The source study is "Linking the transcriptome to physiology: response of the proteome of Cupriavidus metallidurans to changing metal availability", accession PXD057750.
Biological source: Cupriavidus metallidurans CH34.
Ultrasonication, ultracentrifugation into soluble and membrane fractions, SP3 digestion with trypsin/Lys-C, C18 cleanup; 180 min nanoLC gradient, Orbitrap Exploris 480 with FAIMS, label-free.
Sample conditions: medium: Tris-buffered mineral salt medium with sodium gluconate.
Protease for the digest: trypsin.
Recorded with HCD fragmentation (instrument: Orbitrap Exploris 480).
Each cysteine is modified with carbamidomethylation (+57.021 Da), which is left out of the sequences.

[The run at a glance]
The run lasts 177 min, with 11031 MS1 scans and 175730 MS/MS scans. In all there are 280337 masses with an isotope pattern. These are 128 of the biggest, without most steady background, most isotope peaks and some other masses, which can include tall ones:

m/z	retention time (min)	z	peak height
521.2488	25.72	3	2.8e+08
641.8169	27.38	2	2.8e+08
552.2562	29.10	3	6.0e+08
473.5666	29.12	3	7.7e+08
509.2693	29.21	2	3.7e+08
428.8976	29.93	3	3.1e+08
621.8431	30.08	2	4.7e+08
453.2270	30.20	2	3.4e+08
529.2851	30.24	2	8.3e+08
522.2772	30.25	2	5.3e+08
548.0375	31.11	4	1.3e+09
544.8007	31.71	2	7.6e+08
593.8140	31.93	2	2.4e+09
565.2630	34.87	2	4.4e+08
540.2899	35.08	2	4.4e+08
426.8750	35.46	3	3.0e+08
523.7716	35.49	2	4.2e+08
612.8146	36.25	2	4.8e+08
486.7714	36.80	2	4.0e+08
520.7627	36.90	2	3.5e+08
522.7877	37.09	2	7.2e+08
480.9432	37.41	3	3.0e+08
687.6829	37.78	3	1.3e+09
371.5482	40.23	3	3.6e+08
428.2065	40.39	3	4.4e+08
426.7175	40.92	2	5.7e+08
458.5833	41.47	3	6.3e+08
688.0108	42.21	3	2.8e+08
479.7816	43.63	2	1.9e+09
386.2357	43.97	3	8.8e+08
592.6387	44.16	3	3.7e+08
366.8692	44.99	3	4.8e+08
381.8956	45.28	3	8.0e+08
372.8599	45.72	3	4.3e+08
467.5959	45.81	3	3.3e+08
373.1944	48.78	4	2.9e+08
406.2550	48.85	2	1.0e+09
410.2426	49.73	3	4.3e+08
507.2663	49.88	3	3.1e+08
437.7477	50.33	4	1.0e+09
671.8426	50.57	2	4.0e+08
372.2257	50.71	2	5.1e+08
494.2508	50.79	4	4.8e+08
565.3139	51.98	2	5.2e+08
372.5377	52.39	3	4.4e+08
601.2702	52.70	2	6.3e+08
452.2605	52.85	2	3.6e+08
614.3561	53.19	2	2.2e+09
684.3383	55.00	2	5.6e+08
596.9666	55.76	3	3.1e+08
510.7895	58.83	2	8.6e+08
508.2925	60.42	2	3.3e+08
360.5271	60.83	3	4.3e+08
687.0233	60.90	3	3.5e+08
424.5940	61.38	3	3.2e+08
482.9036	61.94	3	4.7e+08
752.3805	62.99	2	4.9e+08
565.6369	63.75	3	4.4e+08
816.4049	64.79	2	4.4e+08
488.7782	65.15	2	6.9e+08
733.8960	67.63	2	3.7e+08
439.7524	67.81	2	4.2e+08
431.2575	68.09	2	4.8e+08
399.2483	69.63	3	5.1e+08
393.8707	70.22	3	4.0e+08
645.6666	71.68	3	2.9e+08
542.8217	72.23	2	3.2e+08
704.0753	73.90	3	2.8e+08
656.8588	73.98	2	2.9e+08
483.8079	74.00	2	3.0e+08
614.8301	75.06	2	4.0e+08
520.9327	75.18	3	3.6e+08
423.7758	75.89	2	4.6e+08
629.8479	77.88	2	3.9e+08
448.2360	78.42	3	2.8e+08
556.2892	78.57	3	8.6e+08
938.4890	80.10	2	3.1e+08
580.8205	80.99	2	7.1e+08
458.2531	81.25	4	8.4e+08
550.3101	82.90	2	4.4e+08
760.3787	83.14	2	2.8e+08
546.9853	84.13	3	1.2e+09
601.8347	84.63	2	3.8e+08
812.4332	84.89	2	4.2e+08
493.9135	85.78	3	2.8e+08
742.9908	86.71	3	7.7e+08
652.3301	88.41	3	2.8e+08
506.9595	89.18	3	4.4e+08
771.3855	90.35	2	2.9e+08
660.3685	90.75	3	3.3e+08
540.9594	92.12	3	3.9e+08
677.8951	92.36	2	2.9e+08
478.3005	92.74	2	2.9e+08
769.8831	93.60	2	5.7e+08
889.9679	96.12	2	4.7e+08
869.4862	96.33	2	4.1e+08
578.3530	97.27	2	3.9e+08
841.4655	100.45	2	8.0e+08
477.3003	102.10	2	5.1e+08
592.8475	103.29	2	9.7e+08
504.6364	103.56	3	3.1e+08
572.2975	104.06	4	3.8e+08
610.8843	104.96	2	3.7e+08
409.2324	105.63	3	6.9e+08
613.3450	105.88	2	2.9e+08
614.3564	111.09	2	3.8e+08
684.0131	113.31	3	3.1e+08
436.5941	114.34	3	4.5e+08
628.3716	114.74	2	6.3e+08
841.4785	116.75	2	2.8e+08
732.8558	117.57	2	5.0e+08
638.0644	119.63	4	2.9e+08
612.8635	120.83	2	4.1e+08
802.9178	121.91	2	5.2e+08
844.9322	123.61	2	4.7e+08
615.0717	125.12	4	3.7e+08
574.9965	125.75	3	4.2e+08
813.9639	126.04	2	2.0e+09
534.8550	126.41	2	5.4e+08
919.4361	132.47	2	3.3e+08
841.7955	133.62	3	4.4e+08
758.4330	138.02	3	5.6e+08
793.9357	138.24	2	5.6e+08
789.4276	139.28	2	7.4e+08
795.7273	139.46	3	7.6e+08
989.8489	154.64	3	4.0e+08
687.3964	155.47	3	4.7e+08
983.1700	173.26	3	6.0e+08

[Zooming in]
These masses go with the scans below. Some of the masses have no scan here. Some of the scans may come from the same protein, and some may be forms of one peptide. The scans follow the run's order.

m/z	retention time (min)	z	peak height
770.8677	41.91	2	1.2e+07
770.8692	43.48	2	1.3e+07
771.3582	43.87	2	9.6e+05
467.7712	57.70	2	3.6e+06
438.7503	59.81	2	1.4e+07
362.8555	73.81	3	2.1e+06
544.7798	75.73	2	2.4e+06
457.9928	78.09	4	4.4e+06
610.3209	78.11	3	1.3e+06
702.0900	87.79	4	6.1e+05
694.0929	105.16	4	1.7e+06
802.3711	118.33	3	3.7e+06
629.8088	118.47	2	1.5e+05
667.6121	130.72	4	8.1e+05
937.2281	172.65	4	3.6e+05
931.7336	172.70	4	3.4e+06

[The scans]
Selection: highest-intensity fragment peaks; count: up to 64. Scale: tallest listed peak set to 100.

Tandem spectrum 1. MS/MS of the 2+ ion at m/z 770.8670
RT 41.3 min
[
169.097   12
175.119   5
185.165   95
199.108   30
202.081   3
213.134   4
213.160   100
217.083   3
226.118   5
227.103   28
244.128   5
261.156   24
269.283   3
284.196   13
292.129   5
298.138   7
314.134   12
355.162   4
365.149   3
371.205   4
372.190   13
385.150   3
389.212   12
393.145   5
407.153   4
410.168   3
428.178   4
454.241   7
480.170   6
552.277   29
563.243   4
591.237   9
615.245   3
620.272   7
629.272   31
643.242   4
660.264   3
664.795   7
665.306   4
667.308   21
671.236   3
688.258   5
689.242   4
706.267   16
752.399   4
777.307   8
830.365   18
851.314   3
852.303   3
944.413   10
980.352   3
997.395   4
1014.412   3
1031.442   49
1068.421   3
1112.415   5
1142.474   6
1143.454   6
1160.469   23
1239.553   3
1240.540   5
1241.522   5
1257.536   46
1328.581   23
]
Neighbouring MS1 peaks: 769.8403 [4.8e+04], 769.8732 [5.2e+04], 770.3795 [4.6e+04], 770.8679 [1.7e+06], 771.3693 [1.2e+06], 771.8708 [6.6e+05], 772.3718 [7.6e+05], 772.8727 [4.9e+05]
Matched peaks: 213.160: b2; 185.165: a2; 1031.442: y8; 1257.536: y10; 629.272: y10²⁺; 199.108: internal PE-CO; 552.277: y4; 227.103: internal PE; 261.156: y2; 1328.581: y11; 1160.469: y9; 667.308: y5; 830.365: y6; 706.267: internal PESNYD; 284.196: b3; 372.190: y3-NH3; 314.134: internal PES; 169.097: internal AP; 389.212: y3; 944.413: y7; 591.237: internal PESNY; 620.272: y10-H2O²⁺; 664.795: y11²⁺; 298.138: internal APE; 1143.454: y9-NH3; 480.170: internal SNYD; 1142.474: y9-H2O; 244.128: y2-NH3; 292.129: internal YQ; 428.178: internal PESN; 407.153: internal DYQ; 371.205: y3-H2O; 202.081: internal SN; 1014.412: y8-NH3; 217.083: internal ES
Match: IVAPESNYDYQNK (0.99)
From: D-alanine--D-alanine ligase (ddl, Q1LIM8)

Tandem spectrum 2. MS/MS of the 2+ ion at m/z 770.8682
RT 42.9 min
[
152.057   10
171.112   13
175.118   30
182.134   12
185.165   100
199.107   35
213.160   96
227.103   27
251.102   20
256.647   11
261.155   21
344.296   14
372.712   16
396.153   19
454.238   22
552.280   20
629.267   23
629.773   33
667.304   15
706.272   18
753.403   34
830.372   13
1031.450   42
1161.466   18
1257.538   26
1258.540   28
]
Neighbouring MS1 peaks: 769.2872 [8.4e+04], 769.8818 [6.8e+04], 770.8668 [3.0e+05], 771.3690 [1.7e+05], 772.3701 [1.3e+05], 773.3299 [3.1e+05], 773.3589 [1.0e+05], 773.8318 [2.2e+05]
The same precursor as scan 1, but 2 min later. Recurring here: scan 1's b2, y2, y4, y5, y6, y8, y10 and y10²⁺.
Matched peaks: 185.165: a2; 213.160: b2; 1031.450: y8; 199.107: internal PE-CO; 629.773: y10²⁺+i; 1258.540: y10+i; 227.103: internal PE; 1257.538: y10; 629.267: y10²⁺; 261.155: y2; 552.280: y4; 706.272: internal PESNYD; 667.304: y5; 830.372: y6; 171.112: internal VA
Match: IVAPESNYDYQNK (0.99)
From: D-alanine--D-alanine ligase (ddl, Q1LIM8)

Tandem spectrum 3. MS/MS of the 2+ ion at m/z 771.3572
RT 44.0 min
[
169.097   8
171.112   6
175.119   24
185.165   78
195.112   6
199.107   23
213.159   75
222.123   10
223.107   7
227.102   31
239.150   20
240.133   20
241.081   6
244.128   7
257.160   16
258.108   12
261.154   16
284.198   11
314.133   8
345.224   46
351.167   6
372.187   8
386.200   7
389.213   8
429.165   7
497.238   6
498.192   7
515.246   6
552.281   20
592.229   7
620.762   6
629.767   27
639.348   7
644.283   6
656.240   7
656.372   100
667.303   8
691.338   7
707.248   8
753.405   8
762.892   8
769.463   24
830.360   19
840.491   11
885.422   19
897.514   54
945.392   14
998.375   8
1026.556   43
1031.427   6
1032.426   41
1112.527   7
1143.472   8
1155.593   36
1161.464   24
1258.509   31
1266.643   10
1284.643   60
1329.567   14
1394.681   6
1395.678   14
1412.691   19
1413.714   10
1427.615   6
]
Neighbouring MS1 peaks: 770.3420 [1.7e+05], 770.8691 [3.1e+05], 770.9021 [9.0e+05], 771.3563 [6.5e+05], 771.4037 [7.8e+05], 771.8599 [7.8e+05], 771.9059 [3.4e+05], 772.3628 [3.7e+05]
Against scan 2, this peptide measures about 0.98 Da heavier. Recurring here: that scan's b2, y2, y4, y5 and y6. Shifted by that mass, divided by the ion's charge: scan 2's y8 to 1032.426, y10 to 1258.509, y10²⁺ to 629.767.
Matched peaks: 185.165: a2; 213.159: b2; 1032.426: y8; 1258.509: y10; 629.767: y10²⁺; 1161.464: y9; 552.281: y4; 830.360: y6; 261.154: y2; 1329.567: y11; 945.392: y7; 284.198: b3; 314.133: internal PES; 389.213: y3; 667.303: y5; 1143.472: y9-H2O; 372.187: y3-NH3; 707.248: internal PESN[Deamidated]YD; 244.128: y2-NH3; 620.762: y10-H2O²⁺
Match: IVAPESN[Deamidated]YDYQNK (0.99)
From: D-alanine--D-alanine ligase (ddl, Q1LIM8)

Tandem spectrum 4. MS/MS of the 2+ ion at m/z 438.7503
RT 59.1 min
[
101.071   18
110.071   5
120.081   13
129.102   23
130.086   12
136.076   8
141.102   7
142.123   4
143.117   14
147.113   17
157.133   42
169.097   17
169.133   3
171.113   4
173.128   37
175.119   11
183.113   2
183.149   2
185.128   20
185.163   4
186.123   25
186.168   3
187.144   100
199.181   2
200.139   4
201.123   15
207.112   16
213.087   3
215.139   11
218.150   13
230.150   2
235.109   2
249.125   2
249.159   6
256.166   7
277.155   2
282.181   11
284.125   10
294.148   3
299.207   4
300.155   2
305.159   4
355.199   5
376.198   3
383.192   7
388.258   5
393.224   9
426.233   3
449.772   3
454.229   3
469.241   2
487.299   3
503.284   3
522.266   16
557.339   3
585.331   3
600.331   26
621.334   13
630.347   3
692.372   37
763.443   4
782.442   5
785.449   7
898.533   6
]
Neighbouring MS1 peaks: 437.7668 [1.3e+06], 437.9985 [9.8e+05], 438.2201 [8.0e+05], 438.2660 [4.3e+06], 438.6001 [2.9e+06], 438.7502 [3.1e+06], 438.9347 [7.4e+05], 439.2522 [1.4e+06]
Matched peaks: 157.133: a2; 692.372: y6; 185.128: b2; 522.266: y4; 621.334: y5; 120.081: imm F; 175.119: y1; 393.224: y3; 256.166: b3; 305.159: y2-NH3; 376.198: y3-NH3; 300.155: internal AVE
Match: ALAVEAFR (0.99)
From: D-alanine--D-alanine ligase (ddl, Q1LIM8)

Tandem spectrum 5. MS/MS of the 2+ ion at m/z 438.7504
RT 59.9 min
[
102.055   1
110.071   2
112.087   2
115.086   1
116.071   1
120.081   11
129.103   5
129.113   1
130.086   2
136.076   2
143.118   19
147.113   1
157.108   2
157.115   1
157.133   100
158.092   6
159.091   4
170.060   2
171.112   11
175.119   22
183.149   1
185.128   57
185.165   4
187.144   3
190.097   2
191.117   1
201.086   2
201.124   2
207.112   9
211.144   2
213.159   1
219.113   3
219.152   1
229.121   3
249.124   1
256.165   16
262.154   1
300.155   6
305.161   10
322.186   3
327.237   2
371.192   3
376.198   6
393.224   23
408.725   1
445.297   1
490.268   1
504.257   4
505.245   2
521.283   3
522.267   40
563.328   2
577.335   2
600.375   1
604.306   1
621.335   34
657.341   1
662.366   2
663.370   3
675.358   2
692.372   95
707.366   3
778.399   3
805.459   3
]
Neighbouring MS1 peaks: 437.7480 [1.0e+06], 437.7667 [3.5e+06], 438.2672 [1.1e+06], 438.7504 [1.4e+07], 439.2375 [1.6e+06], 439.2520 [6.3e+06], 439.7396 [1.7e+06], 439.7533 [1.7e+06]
The same precursor as scan 4. Shared peaks include that scan's b2, b3, y1, y3, y4, y5 and y6.
Matched peaks: 157.133: a2; 692.372: y6; 185.128: b2; 522.267: y4; 621.335: y5; 393.224: y3; 175.119: y1; 143.118: internal AV-CO; 256.165: b3; 120.081: imm F; 171.112: internal AV; 305.161: y2-NH3; 300.155: internal AVE; 158.092: y1-NH3; 376.198: y3-NH3; 504.257: y4-H2O; 371.192: internal AVEA; 219.113: internal AF; 322.186: y2; 805.459: y7; 505.245: y4-NH3; 112.087: imm R-NH3; 201.086: internal EA; 157.108: y1-H2O; 604.306: y5-NH3; 129.113: imm R; 191.117: internal AF-CO; 102.055: imm E
Match: ALAVEAFR (0.99)
From: D-alanine--D-alanine ligase (ddl, Q1LIM8)

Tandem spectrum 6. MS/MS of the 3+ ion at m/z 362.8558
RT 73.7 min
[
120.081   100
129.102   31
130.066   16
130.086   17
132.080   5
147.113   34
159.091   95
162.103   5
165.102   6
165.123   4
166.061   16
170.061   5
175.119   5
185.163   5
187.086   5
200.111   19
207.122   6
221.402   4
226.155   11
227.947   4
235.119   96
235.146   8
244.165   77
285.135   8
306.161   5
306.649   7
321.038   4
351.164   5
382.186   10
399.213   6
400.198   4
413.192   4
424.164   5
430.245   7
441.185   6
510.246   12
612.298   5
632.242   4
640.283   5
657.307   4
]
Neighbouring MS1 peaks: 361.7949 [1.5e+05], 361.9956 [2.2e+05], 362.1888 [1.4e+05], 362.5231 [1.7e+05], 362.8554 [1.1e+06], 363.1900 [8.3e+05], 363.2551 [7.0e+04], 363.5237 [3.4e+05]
Matched peaks: 120.081: imm F; 235.119: b2; 159.091: imm W; 244.165: y2; 147.113: y1; 129.102: y1-H2O; 130.086: y1-NH3; 510.246: b4; 226.155: y2-H2O; 382.186: b3; 285.135: internal HF; 430.245: y3; 207.122: a2; 640.283: b5-NH3; 413.192: b6-H2O²⁺; 657.307: b5
Match: PHFQFWPK (0.99)
From: Long-chain-fatty-acid-CoA ligase (Acyl-CoA synthetase (AMP-forming)/AMP-acid ligase II) (fadD, Q1LK14)

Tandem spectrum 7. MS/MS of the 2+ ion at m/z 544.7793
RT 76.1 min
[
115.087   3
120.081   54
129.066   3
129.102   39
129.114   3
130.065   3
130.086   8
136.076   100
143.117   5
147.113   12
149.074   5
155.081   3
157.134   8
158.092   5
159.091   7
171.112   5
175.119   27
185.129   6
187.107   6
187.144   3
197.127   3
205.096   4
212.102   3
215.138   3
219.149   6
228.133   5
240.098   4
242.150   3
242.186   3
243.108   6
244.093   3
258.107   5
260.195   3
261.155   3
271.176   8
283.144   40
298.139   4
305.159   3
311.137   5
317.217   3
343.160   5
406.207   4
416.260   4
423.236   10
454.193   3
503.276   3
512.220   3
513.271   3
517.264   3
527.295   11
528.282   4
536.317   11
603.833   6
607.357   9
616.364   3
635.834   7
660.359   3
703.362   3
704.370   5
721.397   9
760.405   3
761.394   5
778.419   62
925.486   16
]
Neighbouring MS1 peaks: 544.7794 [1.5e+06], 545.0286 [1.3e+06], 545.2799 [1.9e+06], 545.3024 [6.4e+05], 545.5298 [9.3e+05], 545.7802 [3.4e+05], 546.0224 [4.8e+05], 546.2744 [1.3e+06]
Matched peaks: 136.076: imm Y; 778.419: y7; 120.081: imm F; 283.144: a2; 175.119: y1; 925.486: y8; 536.317: y4; 423.236: y3; 607.357: y5; 721.397: y6; 157.134: internal AI-CO; 185.129: internal AI; 243.108: internal GNA; 761.394: y7-NH3; 158.092: y1-NH3; 704.370: y6-NH3; 311.137: b2; 406.207: y3-NH3; 205.096: internal FG; 197.127: internal IT-H2O; 215.138: internal IT; 305.159: y2-NH3; 187.144: internal IT-CO; 129.114: imm R; 760.405: y7-H2O
Match: YFGNAITFR (0.99)
From: Long-chain-fatty-acid-CoA ligase (Acyl-CoA synthetase (AMP-forming)/AMP-acid ligase II) (fadD, Q1LK14)

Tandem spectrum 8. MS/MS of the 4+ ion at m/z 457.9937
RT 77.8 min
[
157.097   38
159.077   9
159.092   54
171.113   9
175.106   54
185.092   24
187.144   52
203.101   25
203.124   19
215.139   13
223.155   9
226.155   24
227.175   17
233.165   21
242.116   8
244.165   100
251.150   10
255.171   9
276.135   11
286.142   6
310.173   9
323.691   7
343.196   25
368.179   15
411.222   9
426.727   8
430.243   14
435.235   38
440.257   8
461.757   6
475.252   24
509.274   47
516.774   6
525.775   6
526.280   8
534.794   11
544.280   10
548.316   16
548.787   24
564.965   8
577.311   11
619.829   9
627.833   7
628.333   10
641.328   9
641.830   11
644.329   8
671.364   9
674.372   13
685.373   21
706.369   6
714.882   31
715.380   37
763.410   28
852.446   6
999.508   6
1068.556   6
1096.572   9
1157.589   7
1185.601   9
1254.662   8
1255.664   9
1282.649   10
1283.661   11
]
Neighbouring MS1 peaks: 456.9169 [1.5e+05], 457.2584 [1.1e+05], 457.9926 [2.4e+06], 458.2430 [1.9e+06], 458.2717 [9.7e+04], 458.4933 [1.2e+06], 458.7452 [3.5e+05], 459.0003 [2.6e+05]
Matched peaks: 244.165: y2; 175.106: a2; 159.092: imm W; 509.274: y12³⁺; 715.380: y11²⁺+i; 714.882: y11²⁺; 763.410: y12²⁺; 203.101: b2; 185.092: b2-H2O; 226.155: y2-H2O; 430.243: y3; 674.372: internal PSVRPH; 577.311: y4; 671.364: y10²⁺; 426.727: y6²⁺; 286.142: b3-H2O; 852.446: y6; 706.369: y11-NH3²⁺
Match: TTTPSVRPHFQFWPK (0.99)
From: Long-chain-fatty-acid-CoA ligase (Acyl-CoA synthetase (AMP-forming)/AMP-acid ligase II) (fadD, Q1LK14)

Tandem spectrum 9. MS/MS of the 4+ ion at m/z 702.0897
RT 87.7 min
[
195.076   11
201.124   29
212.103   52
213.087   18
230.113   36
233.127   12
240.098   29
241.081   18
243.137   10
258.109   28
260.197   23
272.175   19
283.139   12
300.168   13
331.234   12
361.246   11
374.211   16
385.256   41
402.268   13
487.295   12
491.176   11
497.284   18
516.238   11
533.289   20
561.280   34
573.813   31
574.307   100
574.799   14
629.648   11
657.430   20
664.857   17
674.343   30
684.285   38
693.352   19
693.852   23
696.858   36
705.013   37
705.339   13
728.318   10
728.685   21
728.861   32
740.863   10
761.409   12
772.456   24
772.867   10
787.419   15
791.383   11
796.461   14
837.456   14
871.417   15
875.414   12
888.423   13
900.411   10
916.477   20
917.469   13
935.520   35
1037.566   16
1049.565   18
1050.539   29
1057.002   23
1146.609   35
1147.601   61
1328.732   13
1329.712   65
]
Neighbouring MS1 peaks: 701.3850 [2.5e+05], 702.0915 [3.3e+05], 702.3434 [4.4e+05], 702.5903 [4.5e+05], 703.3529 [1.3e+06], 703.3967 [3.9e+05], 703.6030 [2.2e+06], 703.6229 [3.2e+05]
Matched peaks: 696.858: y14-CH4SO²⁺; 561.280: y5; 728.861: y14²⁺; 674.343: b6; 916.477: b8; 497.284: y5-CH4SO; 787.419: b7; 871.417: y17-NH3²⁺; 796.461: y8-CH4SO; 300.168: y3-NH3; 283.139: b3-H2O
Match: DGKPYLLEMNTSPGM[Oxidation]TGHSLVPM[Oxidation]AAR (0.55); alternatively DGKPYLLEM[Oxidation]NTSPGMTGHSLVPM[Oxidation]AAR (0.05); alternatively none of these (0.40)
From: D-alanine--D-alanine ligase (ddl, Q1LIM8), if the peptide is right

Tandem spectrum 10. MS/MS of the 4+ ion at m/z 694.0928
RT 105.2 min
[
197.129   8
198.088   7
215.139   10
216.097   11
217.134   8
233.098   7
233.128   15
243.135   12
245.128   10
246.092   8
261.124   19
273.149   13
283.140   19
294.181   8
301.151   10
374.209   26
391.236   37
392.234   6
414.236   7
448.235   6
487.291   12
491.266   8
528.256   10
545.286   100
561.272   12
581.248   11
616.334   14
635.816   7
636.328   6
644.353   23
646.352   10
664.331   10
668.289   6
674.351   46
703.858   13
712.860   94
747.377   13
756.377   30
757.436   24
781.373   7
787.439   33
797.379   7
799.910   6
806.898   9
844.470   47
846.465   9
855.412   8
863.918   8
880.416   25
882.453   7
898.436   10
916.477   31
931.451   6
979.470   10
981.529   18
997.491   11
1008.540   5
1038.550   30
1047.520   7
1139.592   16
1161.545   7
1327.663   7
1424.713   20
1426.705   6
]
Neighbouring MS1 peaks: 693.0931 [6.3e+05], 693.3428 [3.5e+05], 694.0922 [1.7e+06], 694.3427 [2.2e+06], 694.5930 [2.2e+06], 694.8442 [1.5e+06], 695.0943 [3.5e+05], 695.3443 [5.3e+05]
Matched peaks: 545.286: y5; 712.860: y14²⁺; 844.470: y8; 674.351: b6; 787.439: b7; 916.477: b8; 756.377: y15²⁺; 1038.550: y10; 374.209: internal PYL; 757.436: y7; 644.353: y6; 1424.713: y14; 283.140: b3-H2O; 261.124: internal PY; 981.529: y9; 1139.592: y11; 233.128: internal PY-CO; 616.334: internal PYLLE; 703.858: y14-H2O²⁺; 747.377: y15-H2O²⁺; 273.149: y5²⁺; 487.291: internal PYLL; 243.135: internal LE; 561.272: b5; 216.097: internal NT; 581.248: internal PGMTGH; 664.331: y13²⁺; 646.352: a6; 528.256: y5-NH3; 301.151: b3; 215.139: internal LE-CO; 806.898: y16²⁺; 855.412: y17-NH3²⁺; 197.129: internal VP; 863.918: y17²⁺; 246.092: internal MN; 491.266: y9²⁺; 1327.663: y13; 198.088: internal NT-H2O; 1161.545: b10; 635.816: y12²⁺; 1047.520: b9; 448.235: y4
Match: DGKPYLLEMNTSPGMTGHSLVPMAAR (0.99)
From: D-alanine--D-alanine ligase (ddl, Q1LIM8)

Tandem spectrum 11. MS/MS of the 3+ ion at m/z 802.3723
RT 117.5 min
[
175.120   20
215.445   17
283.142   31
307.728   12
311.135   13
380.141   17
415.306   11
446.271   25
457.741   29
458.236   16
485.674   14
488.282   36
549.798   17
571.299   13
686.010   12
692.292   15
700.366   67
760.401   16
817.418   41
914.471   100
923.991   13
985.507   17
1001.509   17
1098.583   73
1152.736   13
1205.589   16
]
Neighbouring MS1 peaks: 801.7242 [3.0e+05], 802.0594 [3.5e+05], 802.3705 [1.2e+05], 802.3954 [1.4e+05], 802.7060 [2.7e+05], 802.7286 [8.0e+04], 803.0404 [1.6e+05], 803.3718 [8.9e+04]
Matched peaks: 1098.583: y10; 700.366: y6; 488.282: y4; 283.142: a2; 175.120: y1; 549.798: y10²⁺; 1001.509: y9; 311.135: b2
Match: YFTDDTQYLCPSTLPDALER (0.90)
From: D-alanine--D-alanine ligase (ddl, Q1LIM8)

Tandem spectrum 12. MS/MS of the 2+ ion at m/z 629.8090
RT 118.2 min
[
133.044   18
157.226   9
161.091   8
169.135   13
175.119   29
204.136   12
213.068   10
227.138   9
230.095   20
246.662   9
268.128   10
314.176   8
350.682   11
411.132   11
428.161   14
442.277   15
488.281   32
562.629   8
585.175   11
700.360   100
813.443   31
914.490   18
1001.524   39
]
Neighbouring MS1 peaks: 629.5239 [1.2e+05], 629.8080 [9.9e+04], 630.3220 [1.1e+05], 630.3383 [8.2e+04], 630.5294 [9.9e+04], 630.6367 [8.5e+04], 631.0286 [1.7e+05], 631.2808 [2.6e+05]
Against scan 11, this peptide measures about 1146.49 Da lighter. Recurring here: scan 11's y1, y4, y6 and y9.
Matched peaks: 700.360: y6; 1001.524: y9; 488.281: y4; 813.443: y7; 175.119: y1; 230.095: a2; 133.044: a1; 914.490: y8; 428.161: b4-H2O; 350.682: y6²⁺
Match: CPSTLPDALER (0.99)
From: D-alanine--D-alanine ligase (ddl, Q1LIM8)

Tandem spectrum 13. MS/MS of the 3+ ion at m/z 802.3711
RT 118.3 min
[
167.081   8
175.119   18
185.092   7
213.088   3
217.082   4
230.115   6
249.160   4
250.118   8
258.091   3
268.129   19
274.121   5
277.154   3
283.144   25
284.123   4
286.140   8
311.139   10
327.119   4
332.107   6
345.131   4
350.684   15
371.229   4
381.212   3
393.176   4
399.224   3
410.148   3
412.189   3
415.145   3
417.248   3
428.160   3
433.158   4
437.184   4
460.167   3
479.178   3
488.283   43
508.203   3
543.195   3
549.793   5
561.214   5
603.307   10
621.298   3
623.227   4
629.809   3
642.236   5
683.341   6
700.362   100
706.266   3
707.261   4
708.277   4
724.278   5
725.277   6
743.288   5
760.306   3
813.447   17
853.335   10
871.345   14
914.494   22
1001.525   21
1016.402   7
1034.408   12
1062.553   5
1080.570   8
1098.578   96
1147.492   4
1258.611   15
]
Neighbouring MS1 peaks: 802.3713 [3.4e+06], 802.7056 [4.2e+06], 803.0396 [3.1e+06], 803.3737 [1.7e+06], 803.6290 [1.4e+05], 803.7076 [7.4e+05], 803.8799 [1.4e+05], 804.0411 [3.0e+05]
Same precursor as scan 11. Shared peaks include scan 11's b2, y1, y4, y6, y9, y10 and y10²⁺.
Matched peaks: 700.362: y6; 1098.578: y10; 488.283: y4; 283.144: a2; 914.494: y8; 1001.525: y9; 268.129: internal PST-H2O; 175.119: y1; 813.447: y7; 1258.611: y11; 350.684: y6²⁺; 871.345: b7; 1034.408: b8; 603.307: y5; 311.139: b2; 853.335: b7-H2O; 167.081: internal PS-H2O; 1080.570: y10-H2O; 286.140: internal PST; 1016.402: b8-H2O; 185.092: internal PS; 332.107: internal TDD; 683.341: y6-NH3; 725.277: b6-H2O; 230.115: internal TQ; 549.793: y10²⁺; 274.121: internal LC; 743.288: b6; 642.236: b5; 284.123: internal PDA; 249.160: internal YL-CO; 393.176: internal TQY; 433.158: internal TDDT; 437.184: internal YLC; 217.082: internal TD; 1147.492: b9; 412.189: b3; 277.154: internal YL; 479.178: internal FTDD; 508.203: internal DTQY; 621.298: y11-NH3²⁺; 399.224: internal PSTL; 417.248: y3; 629.809: y11²⁺; 258.091: internal CP; 213.088: internal PD; 460.167: internal DDTQ
Match: YFTDDTQYLCPSTLPDALER (0.99)
From: D-alanine--D-alanine ligase (ddl, Q1LIM8)

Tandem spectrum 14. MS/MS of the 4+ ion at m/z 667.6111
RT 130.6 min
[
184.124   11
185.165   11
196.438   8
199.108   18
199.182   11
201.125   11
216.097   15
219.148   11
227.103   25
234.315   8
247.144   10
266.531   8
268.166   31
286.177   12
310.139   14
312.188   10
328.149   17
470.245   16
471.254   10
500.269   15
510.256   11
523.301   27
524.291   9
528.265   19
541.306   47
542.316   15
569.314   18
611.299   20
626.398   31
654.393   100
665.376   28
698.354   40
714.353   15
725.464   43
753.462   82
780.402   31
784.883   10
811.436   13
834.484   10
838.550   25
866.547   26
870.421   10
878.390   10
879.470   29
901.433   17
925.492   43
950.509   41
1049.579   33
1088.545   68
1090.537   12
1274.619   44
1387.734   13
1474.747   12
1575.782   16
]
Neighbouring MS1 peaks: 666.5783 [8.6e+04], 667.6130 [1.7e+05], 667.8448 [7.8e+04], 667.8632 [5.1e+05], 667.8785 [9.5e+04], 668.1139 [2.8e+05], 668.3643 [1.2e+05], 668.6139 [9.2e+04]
Matched peaks: 654.393: b6; 753.462: b7; 1088.545: y9; 541.306: b5; 1274.619: y10; 925.492: y8; 725.464: a7; 698.354: y6; 626.398: a6; 523.301: b5-H2O; 866.547: b8; 838.550: a8; 227.103: internal PE; 528.265: internal PETSL; 199.108: internal PT; 569.314: y5; 901.433: y15²⁺; 328.149: internal PET; 470.245: y4; 1575.782: y13; 310.139: internal PET-H2O; 811.436: y7; 1387.734: y11; 1474.747: y12; 201.125: internal SI; 524.291: b5-NH3
Match: RVPTSIVLPETSLWYNLEVSAHR (0.99)
From: Long-chain-fatty-acid-CoA ligase (Acyl-CoA synthetase (AMP-forming)/AMP-acid ligase II) (fadD, Q1LK14)
Probably mixed in: VSVVAVDFPVFR, charge 2, m/z 667.88; its peaks: 286.177: b3; 665.376: y5; 780.402: y6; 879.470: y7; 950.509: y8; 1049.579: y9

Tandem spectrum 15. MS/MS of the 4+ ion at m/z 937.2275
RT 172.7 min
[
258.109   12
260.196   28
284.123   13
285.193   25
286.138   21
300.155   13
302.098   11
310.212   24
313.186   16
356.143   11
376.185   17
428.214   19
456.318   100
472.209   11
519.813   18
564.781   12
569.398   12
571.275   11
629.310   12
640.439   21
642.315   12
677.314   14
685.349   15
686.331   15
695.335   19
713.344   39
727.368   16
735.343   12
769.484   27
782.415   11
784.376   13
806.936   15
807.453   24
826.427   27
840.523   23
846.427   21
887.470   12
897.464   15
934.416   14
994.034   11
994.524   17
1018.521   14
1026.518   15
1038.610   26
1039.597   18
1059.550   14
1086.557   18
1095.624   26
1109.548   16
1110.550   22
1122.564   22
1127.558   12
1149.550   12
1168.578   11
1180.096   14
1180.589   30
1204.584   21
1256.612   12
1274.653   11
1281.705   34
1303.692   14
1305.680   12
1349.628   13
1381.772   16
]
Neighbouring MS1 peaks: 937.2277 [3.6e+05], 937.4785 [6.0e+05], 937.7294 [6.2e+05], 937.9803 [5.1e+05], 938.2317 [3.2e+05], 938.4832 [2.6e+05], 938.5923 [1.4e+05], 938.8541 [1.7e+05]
Matched peaks: 456.318: y4; 713.344: b8; 1180.589: y23²⁺+i; 260.196: y2; 769.484: y7; 826.427: b9; 1095.624: y11; 1038.610: y10; 285.193: a4; 310.212: internal PIV; 840.523: y8; 1122.564: y22²⁺; 1110.550: b12-H2O+i; 286.138: internal GLD; 640.439: y6; 695.335: b8-H2O; 428.214: b5; 519.813: y10²⁺; 376.185: internal FID; 313.186: b4; 1109.548: b12-H2O; 1026.518: b11; 806.936: y16²⁺; 897.464: b10; 685.349: a8; 1180.096: y23²⁺; 1303.692: y13; 300.155: internal LDA; 1256.612: b13-H2O; 258.109: internal GAE; 1127.558: b12; 569.398: y5; 994.034: y19²⁺; 302.098: internal DAD
Match: AAGLDADVIAETFIDGAELTCPIVGEGPTAEALPVIK with a sodium ion in place of a proton (+21.982 Da) (unlocalised) (0.90)
From: D-alanine--D-alanine ligase (ddl, Q1LIM8)

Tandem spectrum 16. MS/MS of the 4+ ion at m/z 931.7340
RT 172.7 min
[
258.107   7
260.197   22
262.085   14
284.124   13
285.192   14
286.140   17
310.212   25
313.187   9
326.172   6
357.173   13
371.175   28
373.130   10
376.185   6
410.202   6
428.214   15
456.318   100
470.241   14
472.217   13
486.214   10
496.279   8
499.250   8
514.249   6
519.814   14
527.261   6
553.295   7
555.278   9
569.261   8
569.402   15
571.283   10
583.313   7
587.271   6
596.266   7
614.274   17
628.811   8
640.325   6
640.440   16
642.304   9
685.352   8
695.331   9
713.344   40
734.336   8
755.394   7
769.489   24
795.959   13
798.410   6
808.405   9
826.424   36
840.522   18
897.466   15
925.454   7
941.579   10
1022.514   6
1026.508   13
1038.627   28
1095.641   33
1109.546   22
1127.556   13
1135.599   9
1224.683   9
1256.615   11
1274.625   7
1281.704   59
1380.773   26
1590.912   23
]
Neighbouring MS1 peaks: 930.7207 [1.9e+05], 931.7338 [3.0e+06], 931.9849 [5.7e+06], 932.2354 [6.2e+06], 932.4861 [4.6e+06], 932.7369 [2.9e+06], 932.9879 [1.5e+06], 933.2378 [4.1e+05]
Against scan 15, this peptide measures about 21.97 Da lighter. The peaks in common include scan 15's y4, y5, y6, y7, y8, y10, y10²⁺ and y11. Moved by the same mass, divided by the ion's charge: scan 15's y13 to 1281.704, y16²⁺ to 795.959.
Matched peaks: 456.318: y4; 1281.704: y13; 713.344: b8; 826.424: b9; 1095.641: y11; 1038.627: y10; 371.175: internal CPI; 1380.773: y14; 310.212: internal PIV; 769.489: y7; 1590.912: y16; 1109.546: b12-H2O; 260.197: y2; 840.522: y8; 286.140: internal GLD; 614.274: b7; 640.440: y6; 897.466: b10; 569.402: y5; 428.214: b5; 285.192: a4; 519.814: y10²⁺; 262.085: internal TC; 470.241: internal CPIV; 1026.508: b11; 1127.556: b12; 795.959: y16²⁺; 284.124: internal EGP; 1256.615: b13-H2O; 695.331: b8-H2O; 1224.683: y12; 313.187: b4; 496.279: internal PIVGE; 685.352: a8; 499.250: b6; 596.266: b7-H2O; 1274.625: b13; 553.295: internal PIVGEG; 583.313: internal PTAEAL; 258.107: internal GAE; 376.185: internal FID; 410.202: b5-H2O
Match: AAGLDADVIAETFIDGAELTCPIVGEGPTAEALPVIK (0.99)
From: D-alanine--D-alanine ligase (ddl, Q1LIM8)

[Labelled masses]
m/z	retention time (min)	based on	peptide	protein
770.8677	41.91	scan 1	IVAPESNYDYQNK	ddl
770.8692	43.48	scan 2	IVAPESNYDYQNK	ddl
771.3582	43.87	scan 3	IVAPESN[Deamidated]YDYQNK	ddl
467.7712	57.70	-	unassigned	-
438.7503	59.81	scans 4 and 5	ALAVEAFR	ddl
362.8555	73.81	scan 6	PHFQFWPK	fadD
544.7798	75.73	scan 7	YFGNAITFR	fadD
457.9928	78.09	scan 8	TTTPSVRPHFQFWPK	fadD
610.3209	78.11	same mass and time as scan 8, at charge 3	TTTPSVRPHFQFWPK	fadD
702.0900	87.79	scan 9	DGKPYLLEMNTSPGM[Oxidation]TGHSLVPM[Oxidation]AAR (uncertain)	ddl, if the peptide is right
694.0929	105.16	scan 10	DGKPYLLEMNTSPGMTGHSLVPMAAR	ddl
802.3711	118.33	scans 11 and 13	YFTDDTQYLCPSTLPDALER	ddl
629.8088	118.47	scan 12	CPSTLPDALER	ddl
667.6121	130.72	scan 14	RVPTSIVLPETSLWYNLEVSAHR	fadD
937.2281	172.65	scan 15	AAGLDADVIAETFIDGAELTCPIVGEGPTAEALPVIK + a sodium ion in place of a proton (+21.982 Da) (site open)	ddl
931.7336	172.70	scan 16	AAGLDADVIAETFIDGAELTCPIVGEGPTAEALPVIK	ddl

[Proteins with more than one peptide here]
- Scans 1, 2, 3, 4, 5, 10, 11, 12, 13, 15 and 16: 6 peptides of D-alanine--D-alanine ligase (ddl, Q1LIM8). These scans cover residues 175-244, 248-255 and 272-297 of its 327 residues. Scan 9 may belong here too.
- Scans 6, 7, 8 and 14: 4 peptides of Long-chain-fatty-acid-CoA ligase (Acyl-CoA synthetase (AMP-forming)/AMP-acid ligase II) (fadD, Q1LK14). These scans cover residues 2-39 and 48-56 of its 566 residues.